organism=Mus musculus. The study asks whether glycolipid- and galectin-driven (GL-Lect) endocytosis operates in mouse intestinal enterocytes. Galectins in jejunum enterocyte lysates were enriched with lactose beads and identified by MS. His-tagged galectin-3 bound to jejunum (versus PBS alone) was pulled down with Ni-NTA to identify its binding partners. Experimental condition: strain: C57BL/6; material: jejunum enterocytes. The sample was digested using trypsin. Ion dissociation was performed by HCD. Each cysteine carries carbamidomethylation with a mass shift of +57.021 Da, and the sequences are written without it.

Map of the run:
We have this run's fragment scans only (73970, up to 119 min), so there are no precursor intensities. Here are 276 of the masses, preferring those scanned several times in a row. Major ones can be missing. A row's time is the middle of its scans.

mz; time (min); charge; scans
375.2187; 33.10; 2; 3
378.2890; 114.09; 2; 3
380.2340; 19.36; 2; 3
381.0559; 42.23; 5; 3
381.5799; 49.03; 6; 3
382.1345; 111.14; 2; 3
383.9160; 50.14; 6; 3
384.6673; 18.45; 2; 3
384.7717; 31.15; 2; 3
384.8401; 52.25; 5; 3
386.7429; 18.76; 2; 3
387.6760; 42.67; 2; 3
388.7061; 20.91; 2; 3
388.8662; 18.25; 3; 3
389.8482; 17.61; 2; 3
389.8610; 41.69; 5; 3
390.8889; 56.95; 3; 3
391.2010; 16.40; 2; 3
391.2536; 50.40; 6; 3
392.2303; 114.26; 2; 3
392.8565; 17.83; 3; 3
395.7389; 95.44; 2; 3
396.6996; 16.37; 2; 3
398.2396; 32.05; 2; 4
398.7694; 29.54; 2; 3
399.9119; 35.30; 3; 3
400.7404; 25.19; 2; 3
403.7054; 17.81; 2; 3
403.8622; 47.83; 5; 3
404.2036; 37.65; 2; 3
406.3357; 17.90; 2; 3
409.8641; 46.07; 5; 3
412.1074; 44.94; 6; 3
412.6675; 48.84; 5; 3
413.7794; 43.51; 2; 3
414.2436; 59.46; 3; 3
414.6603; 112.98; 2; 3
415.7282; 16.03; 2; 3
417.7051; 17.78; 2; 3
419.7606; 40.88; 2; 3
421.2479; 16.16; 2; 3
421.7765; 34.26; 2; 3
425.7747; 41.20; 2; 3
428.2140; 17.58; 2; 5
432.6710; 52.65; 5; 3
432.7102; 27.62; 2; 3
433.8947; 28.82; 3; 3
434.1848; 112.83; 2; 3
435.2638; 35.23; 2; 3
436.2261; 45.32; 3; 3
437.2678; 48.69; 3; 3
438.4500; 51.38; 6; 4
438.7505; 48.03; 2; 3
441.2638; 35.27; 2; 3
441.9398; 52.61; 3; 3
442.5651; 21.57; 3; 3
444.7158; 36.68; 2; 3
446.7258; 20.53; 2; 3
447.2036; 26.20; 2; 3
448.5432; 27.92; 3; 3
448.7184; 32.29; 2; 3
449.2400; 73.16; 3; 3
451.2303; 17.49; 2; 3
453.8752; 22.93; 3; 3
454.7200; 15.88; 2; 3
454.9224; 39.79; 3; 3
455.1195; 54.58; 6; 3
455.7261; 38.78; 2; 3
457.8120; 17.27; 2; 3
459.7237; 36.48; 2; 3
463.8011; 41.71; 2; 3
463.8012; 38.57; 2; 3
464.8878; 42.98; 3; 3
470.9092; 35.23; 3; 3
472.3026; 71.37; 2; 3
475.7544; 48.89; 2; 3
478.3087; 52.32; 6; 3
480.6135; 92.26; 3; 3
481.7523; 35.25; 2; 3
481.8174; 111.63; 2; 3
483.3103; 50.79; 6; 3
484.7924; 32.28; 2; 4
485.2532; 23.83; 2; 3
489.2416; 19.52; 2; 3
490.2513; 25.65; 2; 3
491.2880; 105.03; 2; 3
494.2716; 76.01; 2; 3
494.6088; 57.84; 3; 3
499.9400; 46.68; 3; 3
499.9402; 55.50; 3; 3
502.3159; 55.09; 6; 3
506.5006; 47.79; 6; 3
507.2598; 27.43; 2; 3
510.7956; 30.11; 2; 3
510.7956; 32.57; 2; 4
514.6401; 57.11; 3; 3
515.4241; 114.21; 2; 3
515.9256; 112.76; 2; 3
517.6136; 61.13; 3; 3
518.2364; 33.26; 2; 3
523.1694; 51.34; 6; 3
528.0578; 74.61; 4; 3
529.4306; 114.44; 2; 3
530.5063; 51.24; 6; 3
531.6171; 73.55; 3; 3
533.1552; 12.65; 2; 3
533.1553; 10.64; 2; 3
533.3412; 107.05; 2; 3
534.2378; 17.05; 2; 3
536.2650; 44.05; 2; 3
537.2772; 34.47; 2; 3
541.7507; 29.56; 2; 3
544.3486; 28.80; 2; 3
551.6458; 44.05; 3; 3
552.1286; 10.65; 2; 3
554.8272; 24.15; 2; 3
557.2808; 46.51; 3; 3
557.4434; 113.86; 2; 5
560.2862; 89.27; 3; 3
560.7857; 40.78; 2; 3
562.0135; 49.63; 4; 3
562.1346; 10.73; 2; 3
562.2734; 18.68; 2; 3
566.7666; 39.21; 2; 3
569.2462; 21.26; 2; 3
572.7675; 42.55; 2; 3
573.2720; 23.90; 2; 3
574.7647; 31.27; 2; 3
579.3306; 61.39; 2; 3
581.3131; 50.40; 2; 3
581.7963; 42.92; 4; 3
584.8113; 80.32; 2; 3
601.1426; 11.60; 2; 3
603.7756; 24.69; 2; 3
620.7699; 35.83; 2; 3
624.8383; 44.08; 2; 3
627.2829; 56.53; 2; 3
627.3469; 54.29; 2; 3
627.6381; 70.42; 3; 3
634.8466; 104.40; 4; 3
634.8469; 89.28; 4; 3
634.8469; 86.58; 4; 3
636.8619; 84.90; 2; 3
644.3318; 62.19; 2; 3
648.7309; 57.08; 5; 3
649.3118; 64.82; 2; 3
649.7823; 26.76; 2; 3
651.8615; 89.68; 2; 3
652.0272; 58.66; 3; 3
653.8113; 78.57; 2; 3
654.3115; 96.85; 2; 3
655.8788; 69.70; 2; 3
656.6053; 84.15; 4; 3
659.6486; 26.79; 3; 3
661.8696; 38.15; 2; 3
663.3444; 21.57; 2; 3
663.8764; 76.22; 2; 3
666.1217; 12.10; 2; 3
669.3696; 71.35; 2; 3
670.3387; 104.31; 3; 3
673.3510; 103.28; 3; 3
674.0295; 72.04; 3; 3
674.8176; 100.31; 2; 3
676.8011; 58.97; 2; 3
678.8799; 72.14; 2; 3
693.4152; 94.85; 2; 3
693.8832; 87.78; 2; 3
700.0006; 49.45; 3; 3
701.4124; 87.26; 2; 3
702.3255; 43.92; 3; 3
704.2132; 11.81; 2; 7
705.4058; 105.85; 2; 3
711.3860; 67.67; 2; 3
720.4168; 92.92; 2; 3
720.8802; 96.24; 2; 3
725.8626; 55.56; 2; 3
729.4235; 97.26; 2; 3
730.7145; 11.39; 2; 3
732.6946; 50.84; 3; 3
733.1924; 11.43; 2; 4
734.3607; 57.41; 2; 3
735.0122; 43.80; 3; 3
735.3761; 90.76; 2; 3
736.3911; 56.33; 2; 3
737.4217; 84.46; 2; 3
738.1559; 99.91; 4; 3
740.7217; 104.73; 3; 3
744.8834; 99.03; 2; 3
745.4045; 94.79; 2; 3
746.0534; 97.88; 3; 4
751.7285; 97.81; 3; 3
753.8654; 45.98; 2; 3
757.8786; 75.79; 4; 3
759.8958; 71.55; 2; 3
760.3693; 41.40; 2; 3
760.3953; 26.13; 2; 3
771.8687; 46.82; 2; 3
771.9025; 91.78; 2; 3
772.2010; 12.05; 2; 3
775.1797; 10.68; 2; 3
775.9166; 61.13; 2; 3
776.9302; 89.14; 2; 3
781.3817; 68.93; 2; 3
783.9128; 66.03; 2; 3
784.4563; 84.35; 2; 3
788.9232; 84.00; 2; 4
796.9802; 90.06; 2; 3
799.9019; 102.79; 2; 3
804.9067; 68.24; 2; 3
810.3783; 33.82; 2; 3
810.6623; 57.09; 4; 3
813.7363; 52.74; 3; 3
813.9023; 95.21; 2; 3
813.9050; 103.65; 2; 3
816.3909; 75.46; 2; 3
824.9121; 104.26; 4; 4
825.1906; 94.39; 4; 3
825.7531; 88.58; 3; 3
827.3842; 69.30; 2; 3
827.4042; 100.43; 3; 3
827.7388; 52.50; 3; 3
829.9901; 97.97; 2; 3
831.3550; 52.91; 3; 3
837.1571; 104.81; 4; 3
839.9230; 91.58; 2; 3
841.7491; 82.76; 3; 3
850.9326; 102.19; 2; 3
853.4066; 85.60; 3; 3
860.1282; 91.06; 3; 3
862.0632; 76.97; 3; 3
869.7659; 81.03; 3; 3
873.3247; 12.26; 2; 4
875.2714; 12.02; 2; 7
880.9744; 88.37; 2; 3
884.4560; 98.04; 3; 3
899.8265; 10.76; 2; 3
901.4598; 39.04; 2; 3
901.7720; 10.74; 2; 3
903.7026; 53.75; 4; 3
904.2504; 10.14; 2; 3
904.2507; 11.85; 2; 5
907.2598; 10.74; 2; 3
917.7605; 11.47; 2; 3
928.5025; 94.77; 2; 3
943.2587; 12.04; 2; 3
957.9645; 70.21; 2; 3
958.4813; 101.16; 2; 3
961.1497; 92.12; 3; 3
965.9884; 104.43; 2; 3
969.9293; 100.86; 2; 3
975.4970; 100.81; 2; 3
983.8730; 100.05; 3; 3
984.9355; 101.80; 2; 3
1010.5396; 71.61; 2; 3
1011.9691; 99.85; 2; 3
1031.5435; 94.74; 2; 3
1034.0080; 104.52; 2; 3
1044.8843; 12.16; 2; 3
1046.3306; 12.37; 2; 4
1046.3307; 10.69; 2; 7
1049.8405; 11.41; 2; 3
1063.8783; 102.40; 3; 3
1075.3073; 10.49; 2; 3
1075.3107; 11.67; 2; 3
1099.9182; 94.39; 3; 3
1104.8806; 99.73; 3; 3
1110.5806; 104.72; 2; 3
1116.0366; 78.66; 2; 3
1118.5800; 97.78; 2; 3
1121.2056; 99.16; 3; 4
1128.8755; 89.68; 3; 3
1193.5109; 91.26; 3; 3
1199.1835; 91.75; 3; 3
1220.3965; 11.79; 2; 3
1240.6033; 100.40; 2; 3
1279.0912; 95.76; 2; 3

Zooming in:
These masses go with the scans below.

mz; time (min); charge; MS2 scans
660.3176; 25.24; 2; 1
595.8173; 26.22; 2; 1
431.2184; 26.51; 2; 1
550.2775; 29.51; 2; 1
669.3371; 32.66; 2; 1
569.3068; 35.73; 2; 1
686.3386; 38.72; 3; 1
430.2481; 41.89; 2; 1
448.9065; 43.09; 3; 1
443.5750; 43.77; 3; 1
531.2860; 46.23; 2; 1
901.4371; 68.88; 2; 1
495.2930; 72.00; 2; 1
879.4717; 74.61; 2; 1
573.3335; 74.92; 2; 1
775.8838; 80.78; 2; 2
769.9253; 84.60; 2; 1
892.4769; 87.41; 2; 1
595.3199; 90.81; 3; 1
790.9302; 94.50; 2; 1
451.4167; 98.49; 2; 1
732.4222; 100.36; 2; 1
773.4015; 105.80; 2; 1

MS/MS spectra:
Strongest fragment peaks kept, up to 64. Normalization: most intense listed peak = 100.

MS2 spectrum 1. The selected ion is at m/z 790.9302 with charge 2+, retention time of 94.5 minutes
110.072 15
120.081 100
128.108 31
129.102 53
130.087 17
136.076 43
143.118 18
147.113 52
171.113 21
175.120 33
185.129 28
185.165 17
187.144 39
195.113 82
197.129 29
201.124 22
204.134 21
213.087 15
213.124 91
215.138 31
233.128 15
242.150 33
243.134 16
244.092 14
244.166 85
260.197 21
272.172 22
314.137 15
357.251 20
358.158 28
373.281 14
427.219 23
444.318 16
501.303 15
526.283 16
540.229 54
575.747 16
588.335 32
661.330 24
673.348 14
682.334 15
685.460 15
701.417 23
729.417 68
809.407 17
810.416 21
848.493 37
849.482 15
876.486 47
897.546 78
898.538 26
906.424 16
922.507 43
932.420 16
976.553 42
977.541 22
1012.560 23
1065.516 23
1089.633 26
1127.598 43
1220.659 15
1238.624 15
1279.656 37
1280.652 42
Candidates:
1. (ac)-LGLQDDPDLQALLK (0.75)
Annotation:
m/z 213.124: b2
m/z 195.113: b2-H2O
m/z 897.546: y8
m/z 129.102: y1-H2O
m/z 147.113: y1
m/z 1127.598: y10
m/z 128.108: a1
m/z 185.129: a2
m/z 1012.560: y9
m/z 260.197: y2
m/z 130.087: y1-NH3
m/z 444.318: y4
m/z 1238.624: y11-NH3
m/z 685.460: y6
m/z 373.281: y3

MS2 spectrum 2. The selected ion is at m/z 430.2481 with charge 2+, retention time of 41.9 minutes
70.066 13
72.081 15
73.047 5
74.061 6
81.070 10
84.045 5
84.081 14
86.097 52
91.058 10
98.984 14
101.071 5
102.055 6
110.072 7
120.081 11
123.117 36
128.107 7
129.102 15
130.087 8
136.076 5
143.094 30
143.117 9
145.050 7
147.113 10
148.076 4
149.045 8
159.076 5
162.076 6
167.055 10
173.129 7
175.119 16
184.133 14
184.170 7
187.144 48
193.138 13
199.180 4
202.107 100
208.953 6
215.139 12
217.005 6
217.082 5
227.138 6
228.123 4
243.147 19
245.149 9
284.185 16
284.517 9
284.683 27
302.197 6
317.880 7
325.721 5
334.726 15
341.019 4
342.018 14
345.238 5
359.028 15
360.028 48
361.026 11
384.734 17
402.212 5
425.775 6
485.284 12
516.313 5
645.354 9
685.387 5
Candidates:
1. TLEEIVR (0.90)
Annotation:
m/z 86.097: L/I immonium
m/z 187.144: a2
m/z 175.119: y1
m/z 72.081: V immonium
m/z 215.139: b2
m/z 645.354: y5
m/z 74.061: a1
m/z 102.055: E immonium
m/z 516.313: y4
m/z 84.045: E-H2O immonium

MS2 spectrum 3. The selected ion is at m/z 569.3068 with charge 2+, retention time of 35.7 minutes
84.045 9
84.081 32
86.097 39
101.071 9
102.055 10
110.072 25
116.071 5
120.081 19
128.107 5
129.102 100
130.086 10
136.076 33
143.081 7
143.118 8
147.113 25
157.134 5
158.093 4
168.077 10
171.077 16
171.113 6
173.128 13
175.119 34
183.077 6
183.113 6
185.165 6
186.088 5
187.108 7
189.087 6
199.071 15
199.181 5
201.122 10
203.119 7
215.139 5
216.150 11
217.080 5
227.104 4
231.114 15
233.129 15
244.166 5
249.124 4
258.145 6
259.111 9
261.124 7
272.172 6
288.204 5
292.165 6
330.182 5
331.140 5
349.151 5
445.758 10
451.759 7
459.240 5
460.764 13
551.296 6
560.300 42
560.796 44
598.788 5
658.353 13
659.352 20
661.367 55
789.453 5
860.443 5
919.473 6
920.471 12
Candidates:
1. QGYKPFLER (0.95)
Annotation:
m/z 661.367: y5
m/z 560.796: p-NH3++
m/z 560.300: p-H2O++
m/z 86.097: L/I immonium
m/z 175.119: y1
m/z 136.076: Y immonium
m/z 84.081: K-NH3 immonium
m/z 120.081: F immonium
m/z 168.077: b2-H2O
m/z 102.055: E immonium
m/z 84.045: E-H2O immonium
m/z 101.071: a1
m/z 186.088: b2
m/z 459.240: b4-H2O
m/z 331.140: b3-H2O
m/z 349.151: b3
m/z 158.093: a2

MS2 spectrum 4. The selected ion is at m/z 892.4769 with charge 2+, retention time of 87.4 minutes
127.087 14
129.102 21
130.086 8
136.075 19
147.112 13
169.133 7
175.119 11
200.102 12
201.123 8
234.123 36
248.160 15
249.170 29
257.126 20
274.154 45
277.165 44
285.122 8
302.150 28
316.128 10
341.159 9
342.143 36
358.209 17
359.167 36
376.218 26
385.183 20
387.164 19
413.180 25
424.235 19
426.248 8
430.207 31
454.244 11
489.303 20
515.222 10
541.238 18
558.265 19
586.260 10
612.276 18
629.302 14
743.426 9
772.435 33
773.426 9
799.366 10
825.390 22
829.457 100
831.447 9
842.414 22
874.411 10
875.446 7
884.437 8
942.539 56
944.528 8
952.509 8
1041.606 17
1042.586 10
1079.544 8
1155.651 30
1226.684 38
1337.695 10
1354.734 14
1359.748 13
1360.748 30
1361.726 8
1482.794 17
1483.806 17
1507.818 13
Candidates:
1. (+26)-QFGAQANVIGPWIQTK (0.55)
Annotation:
m/z 829.457: y7
m/z 942.539: y8
m/z 274.154: a2
m/z 1226.684: y11
m/z 342.143: b3-NH3
m/z 359.167: b3
m/z 772.435: y6
m/z 430.207: b4
m/z 1155.651: y10
m/z 302.150: b2
m/z 376.218: y3
m/z 413.180: b4-NH3
m/z 825.390: b8-NH3
m/z 842.414: b8
m/z 129.102: y1-H2O
m/z 385.183: internal-AQAN
m/z 489.303: y4
m/z 257.126: internal-GAQ
m/z 558.265: b5
m/z 612.276: b6-NH3
m/z 541.238: b5-NH3
m/z 1041.606: y9
m/z 358.209: y3-H2O
m/z 1483.806: y14 13C
m/z 1482.794: y14
m/z 248.160: y2
m/z 127.087: a1
m/z 629.302: b6
m/z 1354.734: y12
m/z 147.112: y1
m/z 200.102: internal-AQ
m/z 454.244: internal-IGPW
m/z 341.159: b3-H2O
m/z 130.086: y1-NH3
m/z 285.122: b2-NH3

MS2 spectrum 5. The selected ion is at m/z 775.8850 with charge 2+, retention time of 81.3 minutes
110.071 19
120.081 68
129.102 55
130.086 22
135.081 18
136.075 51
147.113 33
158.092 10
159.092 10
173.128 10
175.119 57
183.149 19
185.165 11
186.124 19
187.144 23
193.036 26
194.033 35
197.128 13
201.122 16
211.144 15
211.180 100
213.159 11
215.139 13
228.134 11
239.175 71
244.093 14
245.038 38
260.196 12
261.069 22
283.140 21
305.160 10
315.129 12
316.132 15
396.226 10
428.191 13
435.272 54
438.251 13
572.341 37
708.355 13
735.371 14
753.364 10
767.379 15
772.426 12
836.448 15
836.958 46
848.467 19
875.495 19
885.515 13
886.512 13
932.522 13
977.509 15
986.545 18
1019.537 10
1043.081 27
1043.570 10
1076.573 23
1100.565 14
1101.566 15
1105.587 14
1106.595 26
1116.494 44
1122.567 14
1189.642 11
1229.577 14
Candidates: no confident match

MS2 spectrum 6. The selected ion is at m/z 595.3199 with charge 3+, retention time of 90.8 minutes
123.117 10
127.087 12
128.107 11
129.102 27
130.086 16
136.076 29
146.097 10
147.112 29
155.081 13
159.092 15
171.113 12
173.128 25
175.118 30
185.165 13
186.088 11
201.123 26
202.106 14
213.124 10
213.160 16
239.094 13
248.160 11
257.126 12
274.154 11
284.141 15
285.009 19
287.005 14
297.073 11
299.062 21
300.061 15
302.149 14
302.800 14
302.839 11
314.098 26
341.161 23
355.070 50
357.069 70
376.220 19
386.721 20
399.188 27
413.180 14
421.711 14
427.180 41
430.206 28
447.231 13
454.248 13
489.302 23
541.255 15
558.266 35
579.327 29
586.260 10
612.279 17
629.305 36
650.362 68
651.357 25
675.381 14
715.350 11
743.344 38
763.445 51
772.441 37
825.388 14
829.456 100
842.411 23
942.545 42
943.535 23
Candidates:
1. (+26)-QFGAQANVIGPWIQTK (0.90)
Annotation:
m/z 829.456: y7
m/z 942.545: y8
m/z 743.344: b7
m/z 772.441: y6
m/z 629.305: b6
m/z 558.266: b5
m/z 147.112: y1
m/z 430.206: b4
m/z 129.102: y1-H2O
m/z 842.411: b8
m/z 341.161: b3-H2O
m/z 489.302: y4
m/z 386.721: y6++
m/z 376.220: y3
m/z 612.279: b6-NH3
m/z 213.160: internal-VI
m/z 130.086: y1-NH3
m/z 284.141: b2-H2O
m/z 159.092: W immonium
m/z 675.381: y5
m/z 302.149: b2
m/z 413.180: b4-NH3
m/z 825.388: b8-NH3
m/z 454.248: internal-IGPW
m/z 155.081: b1
m/z 185.165: internal-VI-CO
m/z 257.126: internal-GAQ
m/z 127.087: a1
m/z 171.113: internal-IG
m/z 248.160: y2
m/z 186.088: internal-AN
m/z 274.154: a2
m/z 715.350: a7

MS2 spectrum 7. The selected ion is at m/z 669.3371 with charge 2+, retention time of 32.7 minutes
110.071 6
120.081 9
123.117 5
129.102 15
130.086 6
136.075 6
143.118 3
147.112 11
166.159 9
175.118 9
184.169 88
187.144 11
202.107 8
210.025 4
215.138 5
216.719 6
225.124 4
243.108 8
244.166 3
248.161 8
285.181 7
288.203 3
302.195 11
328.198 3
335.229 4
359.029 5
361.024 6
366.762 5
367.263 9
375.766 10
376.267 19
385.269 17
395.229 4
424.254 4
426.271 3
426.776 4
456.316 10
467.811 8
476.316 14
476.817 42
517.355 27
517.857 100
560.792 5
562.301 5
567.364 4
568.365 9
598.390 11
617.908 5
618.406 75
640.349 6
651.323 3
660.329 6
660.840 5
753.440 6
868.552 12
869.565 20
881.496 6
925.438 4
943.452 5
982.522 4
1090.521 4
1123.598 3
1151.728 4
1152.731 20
Candidates:
1. AQREDELTFTK (0.90)
Annotation:
m/z 129.102: y1-H2O
m/z 147.112: y1
m/z 120.081: F immonium
m/z 248.161: y2
m/z 660.329: p-H2O++
m/z 130.086: y1-NH3
m/z 943.452: b8
m/z 560.792: y9-H2O++
m/z 395.229: y3
m/z 925.438: b8-H2O
m/z 1090.521: b9
Likely also present: TLNQQLTNHIR/2 at m/z 669.37, with y1 175.118, b2 215.138, y2 288.203, y5 640.349, y6 753.440, y7 881.496, y9 1123.598

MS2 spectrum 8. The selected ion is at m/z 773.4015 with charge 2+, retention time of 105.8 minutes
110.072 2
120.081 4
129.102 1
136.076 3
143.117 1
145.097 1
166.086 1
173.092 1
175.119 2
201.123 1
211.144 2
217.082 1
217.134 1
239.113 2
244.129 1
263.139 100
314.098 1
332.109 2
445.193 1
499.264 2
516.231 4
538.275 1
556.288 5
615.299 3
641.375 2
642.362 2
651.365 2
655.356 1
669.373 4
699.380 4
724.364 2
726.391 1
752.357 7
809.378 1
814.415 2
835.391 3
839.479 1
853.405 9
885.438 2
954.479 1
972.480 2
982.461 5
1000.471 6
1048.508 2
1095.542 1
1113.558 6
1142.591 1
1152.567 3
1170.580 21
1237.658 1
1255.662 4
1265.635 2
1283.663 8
Candidates:
1. DTDIAVHTFLGIPF (0.99)
Annotation:
m/z 263.139: y2
m/z 1170.580: b11
m/z 853.405: b8
m/z 1283.663: b12
m/z 752.357: b7
m/z 1113.558: b10
m/z 1000.471: b9
m/z 982.461: b9-H2O
m/z 1255.662: a12
m/z 516.231: b5
m/z 120.081: F immonium
m/z 1152.567: b11-H2O
m/z 615.299: b6
m/z 835.391: b8-H2O
m/z 211.144: internal-IP
m/z 110.072: H immonium
m/z 332.109: b3
m/z 972.480: a9
m/z 239.113: internal-HT
m/z 724.364: a7
m/z 499.264: internal-HTFL
m/z 1142.591: a11
m/z 1095.542: b10-H2O
m/z 445.193: b4
m/z 166.086: y1
m/z 217.082: b2
m/z 314.098: b3-H2O

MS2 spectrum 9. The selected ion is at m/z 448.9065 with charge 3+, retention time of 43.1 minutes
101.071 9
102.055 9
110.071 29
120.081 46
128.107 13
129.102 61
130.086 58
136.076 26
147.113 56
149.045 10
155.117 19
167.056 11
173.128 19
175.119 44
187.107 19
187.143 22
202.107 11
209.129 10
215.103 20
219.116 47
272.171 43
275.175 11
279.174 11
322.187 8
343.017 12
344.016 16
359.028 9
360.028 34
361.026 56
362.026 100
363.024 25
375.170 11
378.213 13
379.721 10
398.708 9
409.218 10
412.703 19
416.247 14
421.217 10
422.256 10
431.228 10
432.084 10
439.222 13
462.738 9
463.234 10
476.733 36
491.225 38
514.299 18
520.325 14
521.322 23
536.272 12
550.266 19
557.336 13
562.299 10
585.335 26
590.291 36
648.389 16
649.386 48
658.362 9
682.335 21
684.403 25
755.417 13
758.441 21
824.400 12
Candidates:
1. (ac)-RYEVPHQFVK (0.75)
Annotation:
m/z 129.102: y1-H2O
m/z 130.086: y1-NH3
m/z 147.113: y1
m/z 120.081: F immonium
m/z 491.225: b3
m/z 476.733: b7++
m/z 590.291: b4
m/z 110.071: H immonium
m/z 136.076: Y immonium
m/z 550.266: b8++
m/z 412.703: b6++
m/z 755.417: y6
m/z 378.213: y6++
m/z 824.400: b6
m/z 463.234: a3
m/z 562.299: a4
m/z 102.055: E immonium
m/z 101.071: Q immonium
m/z 658.362: y5

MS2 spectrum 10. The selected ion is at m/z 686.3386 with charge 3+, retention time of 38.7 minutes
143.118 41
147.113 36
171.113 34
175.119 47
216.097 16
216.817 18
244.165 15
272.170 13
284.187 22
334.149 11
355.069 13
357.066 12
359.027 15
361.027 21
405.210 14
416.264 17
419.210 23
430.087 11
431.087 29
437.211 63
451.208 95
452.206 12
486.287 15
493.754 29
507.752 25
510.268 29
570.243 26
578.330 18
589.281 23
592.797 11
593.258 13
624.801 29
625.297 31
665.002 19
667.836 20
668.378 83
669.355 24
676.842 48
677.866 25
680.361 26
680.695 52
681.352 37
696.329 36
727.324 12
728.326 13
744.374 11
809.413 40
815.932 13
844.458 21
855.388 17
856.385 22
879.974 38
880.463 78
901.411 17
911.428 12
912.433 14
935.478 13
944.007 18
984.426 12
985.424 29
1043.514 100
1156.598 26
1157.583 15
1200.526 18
Candidates:
1. RHEM(ox)PPHIYAIADTAYR (0.99)
Annotation:
m/z 1043.514: y9
m/z 451.208: b7++
m/z 880.463: y8
m/z 175.119: y1
m/z 809.413: y7
m/z 696.329: y6
m/z 625.297: y5
m/z 510.268: y4
m/z 624.801: b10++
m/z 570.243: b4
m/z 1156.598: y10
m/z 507.752: b8++
m/z 589.281: b9++
m/z 665.002: p-CH4SO+++
m/z 901.411: b7
m/z 405.210: y7++
m/z 334.149: b5++

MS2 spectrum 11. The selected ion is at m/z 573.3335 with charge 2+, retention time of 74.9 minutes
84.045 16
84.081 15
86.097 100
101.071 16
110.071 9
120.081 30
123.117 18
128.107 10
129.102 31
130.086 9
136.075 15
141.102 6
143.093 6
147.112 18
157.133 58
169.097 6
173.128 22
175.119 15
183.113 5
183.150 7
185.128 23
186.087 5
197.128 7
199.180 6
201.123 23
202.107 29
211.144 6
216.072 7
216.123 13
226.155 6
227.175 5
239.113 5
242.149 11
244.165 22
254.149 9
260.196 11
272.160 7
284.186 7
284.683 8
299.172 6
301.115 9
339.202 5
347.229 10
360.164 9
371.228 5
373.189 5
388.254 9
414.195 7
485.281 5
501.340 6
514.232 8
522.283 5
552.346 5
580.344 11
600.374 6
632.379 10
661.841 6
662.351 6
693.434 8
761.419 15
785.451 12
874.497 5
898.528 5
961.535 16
Candidates:
1. ALSLEMIQLK (0.99)
Annotation:
m/z 86.097: L/I immonium
m/z 157.133: a2
m/z 129.102: y1-H2O
m/z 185.128: b2
m/z 244.165: a3
m/z 147.112: y1
m/z 961.535: y8
m/z 84.045: E-H2O immonium
m/z 101.071: Q immonium
m/z 84.081: K-NH3 immonium
m/z 761.419: y6
m/z 260.196: y2
m/z 632.379: y5
m/z 254.149: b3-H2O
m/z 388.254: y3
m/z 130.086: y1-NH3
m/z 272.160: b3
m/z 501.340: y4
m/z 371.228: y3-NH3
m/z 373.189: internal-MIQ
m/z 874.497: y7
Likely also present: APLQGILQLGQDLKPK/3 at m/z 573.68, with b2 169.097, b6 580.344, y5 600.374, y7 785.451, y8 898.528

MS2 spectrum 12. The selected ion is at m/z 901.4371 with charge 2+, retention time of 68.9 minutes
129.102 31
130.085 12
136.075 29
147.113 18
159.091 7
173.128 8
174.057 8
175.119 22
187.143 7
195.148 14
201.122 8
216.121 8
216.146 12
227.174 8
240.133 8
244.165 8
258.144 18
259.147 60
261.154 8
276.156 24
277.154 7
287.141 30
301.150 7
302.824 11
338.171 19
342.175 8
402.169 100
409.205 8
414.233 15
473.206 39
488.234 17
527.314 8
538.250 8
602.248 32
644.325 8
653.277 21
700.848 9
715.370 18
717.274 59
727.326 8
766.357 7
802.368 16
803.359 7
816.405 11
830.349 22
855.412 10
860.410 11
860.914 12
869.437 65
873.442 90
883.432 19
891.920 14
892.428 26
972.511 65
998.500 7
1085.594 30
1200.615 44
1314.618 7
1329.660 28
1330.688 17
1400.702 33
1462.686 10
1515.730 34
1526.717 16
Candidates:
1. (+26)-M(ox)LDAEDIVGTARPDEK (0.90)
Annotation:
m/z 402.169: b3
m/z 873.442: y8
m/z 972.511: y9
m/z 869.437: p-CH4SO++
m/z 259.147: a2
m/z 717.274: b6
m/z 1200.615: y11
m/z 473.206: b4
m/z 1515.730: y14
m/z 1400.702: y13
m/z 602.248: b5
m/z 129.102: y1-H2O
m/z 1085.594: y10
m/z 287.141: b2
m/z 1329.660: y12
m/z 892.428: p-H2O++
m/z 276.156: y2
m/z 830.349: b7
m/z 653.277: b6-CH4SO
m/z 338.171: b3-CH4SO
m/z 258.144: y2-H2O
m/z 715.370: y6
m/z 147.113: y1
m/z 488.234: y4
m/z 802.368: a7
m/z 1526.717: b14
m/z 130.085: y1-NH3
m/z 700.848: y13++
m/z 538.250: b5-CH4SO
m/z 644.325: y5
m/z 174.057: b1
m/z 409.205: b4-CH4SO
m/z 766.357: b7-CH4SO
m/z 1314.618: b12

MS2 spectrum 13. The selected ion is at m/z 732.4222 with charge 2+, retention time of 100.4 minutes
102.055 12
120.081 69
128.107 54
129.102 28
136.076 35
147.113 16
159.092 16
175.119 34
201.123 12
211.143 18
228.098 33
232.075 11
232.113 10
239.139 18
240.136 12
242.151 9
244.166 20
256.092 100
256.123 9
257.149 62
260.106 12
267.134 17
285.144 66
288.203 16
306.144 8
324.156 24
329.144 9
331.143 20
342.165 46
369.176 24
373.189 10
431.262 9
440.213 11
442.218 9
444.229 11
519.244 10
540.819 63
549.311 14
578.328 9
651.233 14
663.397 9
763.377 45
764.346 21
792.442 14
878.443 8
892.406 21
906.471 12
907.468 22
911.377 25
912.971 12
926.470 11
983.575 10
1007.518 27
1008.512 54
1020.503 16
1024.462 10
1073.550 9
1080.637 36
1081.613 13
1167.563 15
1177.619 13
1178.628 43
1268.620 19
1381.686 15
Candidates:
1. (ac)-ELVPPDTLLSLPK (0.60)
Annotation:
m/z 285.144: b2
m/z 540.819: y10++
m/z 257.149: a2
m/z 1080.637: y10
m/z 129.102: y1-H2O
m/z 907.468: b8
m/z 244.166: y2
m/z 267.134: b2-H2O
m/z 147.113: y1
m/z 102.055: E immonium
m/z 983.575: y9

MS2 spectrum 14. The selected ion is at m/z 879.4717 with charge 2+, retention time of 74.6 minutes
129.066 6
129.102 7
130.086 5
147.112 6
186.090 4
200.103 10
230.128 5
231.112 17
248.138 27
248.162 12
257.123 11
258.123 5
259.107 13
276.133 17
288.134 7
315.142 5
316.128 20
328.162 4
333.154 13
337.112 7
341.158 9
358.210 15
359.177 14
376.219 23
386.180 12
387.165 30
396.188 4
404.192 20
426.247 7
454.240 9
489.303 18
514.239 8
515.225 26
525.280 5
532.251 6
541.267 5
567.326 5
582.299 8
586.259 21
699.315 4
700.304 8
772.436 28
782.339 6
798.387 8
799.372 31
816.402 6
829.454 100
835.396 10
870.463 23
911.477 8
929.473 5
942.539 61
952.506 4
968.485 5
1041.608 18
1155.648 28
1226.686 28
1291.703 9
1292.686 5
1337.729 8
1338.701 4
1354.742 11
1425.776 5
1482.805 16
Relative to scan 6, the neutral mass is about 26.01 Da lighter. Shared peaks include scan 6's y1, y2, y3, y4, y6, y7 and y8. Moved by the same mass: that scan's b2 to 276.133, b4 to 404.192, b5 to 532.251, b8 to 816.402.
Candidates:
1. QFGAQANVIGPWIQTK (0.99)
Annotation:
m/z 829.454: y7
m/z 942.539: y8
m/z 799.372: b8-NH3
m/z 387.165: b4-NH3
m/z 772.436: y6
m/z 1155.648: y10
m/z 1226.686: y11
m/z 248.138: a2
m/z 515.225: b5-NH3
m/z 376.219: y3
m/z 870.463: p-H2O++
m/z 586.259: b6-NH3
m/z 404.192: b4
m/z 316.128: b3-NH3
m/z 489.303: y4
m/z 1041.608: y9
m/z 276.133: b2
m/z 1482.805: y14
m/z 358.210: y3-H2O
m/z 259.107: b2-NH3
m/z 333.154: b3
m/z 386.180: b4-H2O
m/z 248.162: y2
m/z 257.123: internal-GAQ
m/z 1354.742: y12
m/z 200.103: internal-AQ
m/z 341.158: internal-GPW
m/z 798.387: b8-H2O
m/z 700.304: b7-NH3
m/z 1337.729: y12-NH3
m/z 911.477: b9-H2O
m/z 514.239: b5-H2O
m/z 129.102: y1-H2O
m/z 147.112: y1
m/z 129.066: internal-GA
m/z 816.402: b8
m/z 532.251: b5
m/z 315.142: b3-H2O
m/z 968.485: b10-H2O
m/z 1425.776: y13
m/z 258.123: b2-H2O
m/z 130.086: y1-NH3
m/z 929.473: b9
m/z 525.280: internal-PWIQ
m/z 699.315: b7-H2O
m/z 328.162: internal-GAQA

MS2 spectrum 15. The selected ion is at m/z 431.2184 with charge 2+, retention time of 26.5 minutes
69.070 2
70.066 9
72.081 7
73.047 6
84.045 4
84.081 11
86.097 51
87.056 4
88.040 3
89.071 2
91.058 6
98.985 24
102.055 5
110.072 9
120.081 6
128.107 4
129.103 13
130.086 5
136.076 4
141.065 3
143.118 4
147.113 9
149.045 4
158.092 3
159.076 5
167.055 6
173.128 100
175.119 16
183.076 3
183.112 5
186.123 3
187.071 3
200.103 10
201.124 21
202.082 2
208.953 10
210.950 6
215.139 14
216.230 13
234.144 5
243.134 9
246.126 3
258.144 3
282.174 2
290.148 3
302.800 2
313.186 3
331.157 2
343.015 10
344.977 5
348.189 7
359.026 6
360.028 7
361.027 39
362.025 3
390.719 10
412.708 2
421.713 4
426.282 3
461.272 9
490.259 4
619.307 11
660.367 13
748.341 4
Candidates:
1. IEESIDR (0.75)
Annotation:
m/z 86.097: L/I immonium
m/z 175.119: y1
m/z 215.139: a2
m/z 619.307: y5
m/z 243.134: b2
m/z 102.055: E immonium
m/z 490.259: y4
m/z 84.045: E-H2O immonium
m/z 748.341: y6
m/z 158.092: y1-NH3
m/z 290.148: y2
m/z 88.040: D immonium

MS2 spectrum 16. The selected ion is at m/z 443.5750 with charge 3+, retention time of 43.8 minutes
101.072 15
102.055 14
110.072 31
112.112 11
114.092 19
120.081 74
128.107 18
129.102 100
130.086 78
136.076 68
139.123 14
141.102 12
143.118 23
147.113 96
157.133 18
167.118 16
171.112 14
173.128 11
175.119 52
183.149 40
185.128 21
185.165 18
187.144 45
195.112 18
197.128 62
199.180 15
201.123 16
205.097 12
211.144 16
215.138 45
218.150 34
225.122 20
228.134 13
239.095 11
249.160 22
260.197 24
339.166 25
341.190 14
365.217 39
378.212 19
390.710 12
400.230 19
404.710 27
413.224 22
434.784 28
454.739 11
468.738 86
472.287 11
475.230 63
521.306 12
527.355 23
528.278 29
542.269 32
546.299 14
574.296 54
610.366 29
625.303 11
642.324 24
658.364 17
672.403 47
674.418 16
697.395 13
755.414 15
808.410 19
Candidates:
1. (+26)-RYEVPHQFVK (0.80)
Annotation:
m/z 129.102: y1-H2O
m/z 147.113: y1
m/z 468.738: b7++
m/z 130.086: y1-NH3
m/z 120.081: F immonium
m/z 136.076: Y immonium
m/z 475.230: b3
m/z 197.128: y3++
m/z 574.296: b4
m/z 542.269: b8++
m/z 110.072: H immonium
m/z 404.710: b6++
m/z 378.212: y6++
m/z 808.410: b6
m/z 658.364: y5
m/z 755.414: y6
m/z 101.072: Q immonium
m/z 102.055: E immonium
m/z 546.299: a4
m/z 521.306: y4

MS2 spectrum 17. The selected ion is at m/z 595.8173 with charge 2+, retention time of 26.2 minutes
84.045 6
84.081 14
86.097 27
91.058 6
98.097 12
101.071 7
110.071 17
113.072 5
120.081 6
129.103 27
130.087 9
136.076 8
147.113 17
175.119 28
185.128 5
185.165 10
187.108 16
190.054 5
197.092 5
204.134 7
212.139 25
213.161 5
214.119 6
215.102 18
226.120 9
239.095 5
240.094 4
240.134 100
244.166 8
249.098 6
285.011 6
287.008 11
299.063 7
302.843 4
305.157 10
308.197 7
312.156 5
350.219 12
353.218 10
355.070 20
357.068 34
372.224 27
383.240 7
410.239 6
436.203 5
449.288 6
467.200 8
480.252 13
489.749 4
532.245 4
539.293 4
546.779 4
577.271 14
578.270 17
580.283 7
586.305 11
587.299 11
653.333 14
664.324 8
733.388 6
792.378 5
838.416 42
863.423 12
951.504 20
Candidates:
1. (+26)-VNIGQGSHPQK (0.80)
Annotation:
m/z 240.134: b2
m/z 838.416: y8
m/z 129.103: y1-H2O
m/z 86.097: L/I immonium
m/z 372.224: y3
m/z 212.139: a2
m/z 951.504: y9
m/z 147.113: y1
m/z 110.071: H immonium
m/z 653.333: y6
m/z 84.081: K-NH3 immonium
m/z 98.097: a1
m/z 587.299: p-NH3++
m/z 353.218: b3
m/z 226.120: internal-PQ
m/z 130.087: y1-NH3
m/z 101.071: Q immonium
m/z 84.045: Q-NH3 immonium
m/z 410.239: b4

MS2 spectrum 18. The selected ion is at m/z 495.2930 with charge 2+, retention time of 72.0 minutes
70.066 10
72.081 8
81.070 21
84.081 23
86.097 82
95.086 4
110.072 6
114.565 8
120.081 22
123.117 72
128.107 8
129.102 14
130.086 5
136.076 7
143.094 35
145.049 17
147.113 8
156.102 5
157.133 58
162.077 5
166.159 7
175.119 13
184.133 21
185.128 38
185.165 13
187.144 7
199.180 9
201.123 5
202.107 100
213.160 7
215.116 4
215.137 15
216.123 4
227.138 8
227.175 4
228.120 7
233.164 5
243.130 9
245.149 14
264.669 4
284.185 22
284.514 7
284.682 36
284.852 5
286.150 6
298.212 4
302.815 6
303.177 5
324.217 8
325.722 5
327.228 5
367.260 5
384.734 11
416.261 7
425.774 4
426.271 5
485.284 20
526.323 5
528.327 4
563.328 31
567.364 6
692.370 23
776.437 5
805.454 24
Candidates:
1. ALLEFLQR (0.99)
Annotation:
m/z 86.097: L/I immonium
m/z 157.133: a2
m/z 185.128: b2
m/z 563.328: y4
m/z 805.454: y6
m/z 692.370: y5
m/z 120.081: F immonium
m/z 175.119: y1
m/z 416.261: y3
m/z 286.150: y2-NH3
m/z 303.177: y2
m/z 298.212: b3

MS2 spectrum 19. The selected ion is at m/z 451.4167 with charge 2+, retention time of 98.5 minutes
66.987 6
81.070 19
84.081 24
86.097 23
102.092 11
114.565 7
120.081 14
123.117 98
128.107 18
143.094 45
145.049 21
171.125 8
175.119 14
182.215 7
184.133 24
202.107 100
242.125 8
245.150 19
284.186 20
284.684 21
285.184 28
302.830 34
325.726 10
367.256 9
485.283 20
Candidates: no confident match

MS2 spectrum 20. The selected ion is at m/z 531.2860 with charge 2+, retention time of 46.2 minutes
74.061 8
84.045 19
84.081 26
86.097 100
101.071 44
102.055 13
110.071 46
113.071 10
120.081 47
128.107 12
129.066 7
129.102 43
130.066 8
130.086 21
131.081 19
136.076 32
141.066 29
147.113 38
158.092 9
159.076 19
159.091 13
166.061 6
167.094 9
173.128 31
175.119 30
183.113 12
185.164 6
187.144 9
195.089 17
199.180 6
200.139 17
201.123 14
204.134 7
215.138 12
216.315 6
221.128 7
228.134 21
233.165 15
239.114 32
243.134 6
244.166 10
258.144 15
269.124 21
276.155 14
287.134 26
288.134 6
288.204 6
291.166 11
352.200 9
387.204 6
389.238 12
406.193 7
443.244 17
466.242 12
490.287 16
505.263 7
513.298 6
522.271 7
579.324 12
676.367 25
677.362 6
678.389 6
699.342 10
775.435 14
Candidates:
1. GTQVWTIEK (0.99)
Annotation:
m/z 86.097: L/I immonium
m/z 101.071: Q immonium
m/z 129.102: y1-H2O
m/z 147.113: y1
m/z 141.066: b2-H2O
m/z 84.081: K-NH3 immonium
m/z 287.134: b3
m/z 676.367: y5
m/z 130.086: y1-NH3
m/z 269.124: b3-H2O
m/z 159.076: b2
m/z 84.045: E-H2O immonium
m/z 131.081: a2
m/z 443.244: y7-H2O++
m/z 490.287: y4
m/z 258.144: y2-H2O
m/z 276.155: y2
m/z 775.435: y6
m/z 159.091: W immonium
m/z 102.055: E immonium
m/z 389.238: y3
m/z 74.061: T immonium
m/z 387.204: internal-VWT

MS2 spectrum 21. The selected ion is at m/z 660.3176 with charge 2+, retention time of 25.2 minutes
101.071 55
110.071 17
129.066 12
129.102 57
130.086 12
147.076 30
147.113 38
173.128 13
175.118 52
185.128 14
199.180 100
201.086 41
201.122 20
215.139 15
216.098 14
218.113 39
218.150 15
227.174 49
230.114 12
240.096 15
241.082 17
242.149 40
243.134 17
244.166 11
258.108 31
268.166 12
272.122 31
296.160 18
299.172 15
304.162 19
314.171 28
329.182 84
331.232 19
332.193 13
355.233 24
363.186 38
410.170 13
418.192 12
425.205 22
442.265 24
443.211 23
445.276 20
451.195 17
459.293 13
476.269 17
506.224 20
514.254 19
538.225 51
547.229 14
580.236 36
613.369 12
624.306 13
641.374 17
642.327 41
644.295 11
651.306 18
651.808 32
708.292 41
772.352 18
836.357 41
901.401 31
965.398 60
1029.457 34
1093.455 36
Candidates:
1. ILQEQQEM(ox)ER (0.99)
Annotation:
m/z 199.180: a2
m/z 965.398: y7
m/z 101.071: Q immonium
m/z 175.118: y1
m/z 538.225: y8-H2O++
m/z 227.174: b2
m/z 708.292: y5
m/z 836.357: y6
m/z 1093.455: y8
m/z 580.236: y4
m/z 1029.457: y8-CH4SO
m/z 651.808: p-NH3++
m/z 901.401: y7-CH4SO
m/z 355.233: b3
m/z 304.162: y2
m/z 651.306: p-H2O++
m/z 772.352: y6-CH4SO
m/z 451.195: y3
m/z 547.229: y8++
m/z 410.170: y6-NH3++
m/z 644.295: y5-CH4SO

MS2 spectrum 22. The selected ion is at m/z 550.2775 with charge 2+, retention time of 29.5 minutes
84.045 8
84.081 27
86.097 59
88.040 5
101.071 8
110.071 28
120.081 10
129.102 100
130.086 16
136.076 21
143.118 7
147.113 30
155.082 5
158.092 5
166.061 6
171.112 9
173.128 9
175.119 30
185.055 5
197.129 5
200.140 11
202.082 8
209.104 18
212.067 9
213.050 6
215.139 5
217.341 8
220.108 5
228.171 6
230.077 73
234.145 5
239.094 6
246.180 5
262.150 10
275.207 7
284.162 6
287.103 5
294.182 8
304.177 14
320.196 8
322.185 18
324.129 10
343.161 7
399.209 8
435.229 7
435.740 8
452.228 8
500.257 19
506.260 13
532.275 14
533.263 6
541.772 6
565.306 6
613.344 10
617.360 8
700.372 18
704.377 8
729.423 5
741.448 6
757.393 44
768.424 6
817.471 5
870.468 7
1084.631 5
Candidates:
1. DNLGSLTHSR (0.99)
Annotation:
m/z 230.077: b2
m/z 86.097: L/I immonium
m/z 757.393: y7
m/z 175.119: y1
m/z 110.071: H immonium
m/z 500.257: y4
m/z 700.372: y6
m/z 262.150: y2
m/z 613.344: y5
m/z 212.067: b2-H2O
m/z 171.112: internal-LG
m/z 202.082: a2
m/z 435.740: y8++
m/z 399.209: y3
m/z 143.118: internal-LG-CO
m/z 343.161: b3
m/z 213.050: b2-NH3
m/z 158.092: y1-NH3
m/z 215.139: internal-LT
m/z 197.129: internal-LT-H2O
m/z 88.040: a1

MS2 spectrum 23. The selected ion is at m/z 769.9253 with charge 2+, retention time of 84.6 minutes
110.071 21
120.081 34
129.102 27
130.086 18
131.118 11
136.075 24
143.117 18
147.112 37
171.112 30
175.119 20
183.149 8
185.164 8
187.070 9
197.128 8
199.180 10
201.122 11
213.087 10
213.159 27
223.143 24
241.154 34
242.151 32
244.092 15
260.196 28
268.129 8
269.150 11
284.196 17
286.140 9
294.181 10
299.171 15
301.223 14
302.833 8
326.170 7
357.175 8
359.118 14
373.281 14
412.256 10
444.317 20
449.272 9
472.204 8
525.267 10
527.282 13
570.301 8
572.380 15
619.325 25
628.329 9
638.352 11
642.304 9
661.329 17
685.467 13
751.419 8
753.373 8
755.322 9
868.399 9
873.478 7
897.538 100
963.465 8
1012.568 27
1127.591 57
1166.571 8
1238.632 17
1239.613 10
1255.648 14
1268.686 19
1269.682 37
Candidates:
1. LGLQDDPDLQALLK (0.99)
Annotation:
m/z 897.538: y8
m/z 1127.591: y10
m/z 147.112: y1
m/z 242.151: internal-LQ
m/z 171.112: b2
m/z 260.196: y2
m/z 1012.568: y9
m/z 129.102: y1-H2O
m/z 619.325: y11-H2O++
m/z 444.317: y4
m/z 143.117: a2
m/z 130.086: y1-NH3
m/z 1238.632: y11-NH3
m/z 284.196: b3
m/z 572.380: y5
m/z 244.092: internal-QD
m/z 299.171: internal-GLQ
m/z 373.281: y3
m/z 1255.648: y11
m/z 359.118: internal-QDD
m/z 527.282: b5
m/z 638.352: internal-PDLQAL
m/z 412.256: b4
m/z 525.267: internal-PDLQA
m/z 213.087: internal-DP
m/z 642.304: b6
m/z 449.272: y8++
m/z 628.329: y11++
m/z 357.175: internal-LQD
m/z 472.204: internal-LQDD
m/z 1166.571: b11
m/z 326.170: internal-PDL

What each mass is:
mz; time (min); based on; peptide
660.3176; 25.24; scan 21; ILQEQQEM(ox)ER
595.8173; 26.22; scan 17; (+26)-VNIGQGSHPQK (uncertain)
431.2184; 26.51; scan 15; IEESIDR (uncertain)
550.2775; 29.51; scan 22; DNLGSLTHSR
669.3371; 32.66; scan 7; AQREDELTFTK
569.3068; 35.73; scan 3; QGYKPFLER
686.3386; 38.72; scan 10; RHEM(ox)PPHIYAIADTAYR
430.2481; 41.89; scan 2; TLEEIVR
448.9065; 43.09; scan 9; (ac)-RYEVPHQFVK (uncertain)
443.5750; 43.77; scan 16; (+26)-RYEVPHQFVK (uncertain)
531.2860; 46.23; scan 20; GTQVWTIEK
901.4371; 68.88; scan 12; (+26)-M(ox)LDAEDIVGTARPDEK
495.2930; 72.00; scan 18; ALLEFLQR
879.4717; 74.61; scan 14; QFGAQANVIGPWIQTK
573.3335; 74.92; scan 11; ALSLEMIQLK
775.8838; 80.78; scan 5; unknown
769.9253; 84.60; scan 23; LGLQDDPDLQALLK
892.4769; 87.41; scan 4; (+26)-QFGAQANVIGPWIQTK (uncertain)
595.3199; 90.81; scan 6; (+26)-QFGAQANVIGPWIQTK
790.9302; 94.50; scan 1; (ac)-LGLQDDPDLQALLK (uncertain)
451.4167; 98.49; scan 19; unknown
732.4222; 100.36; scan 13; (ac)-ELVPPDTLLSLPK (uncertain)
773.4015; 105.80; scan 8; DTDIAVHTFLGIPF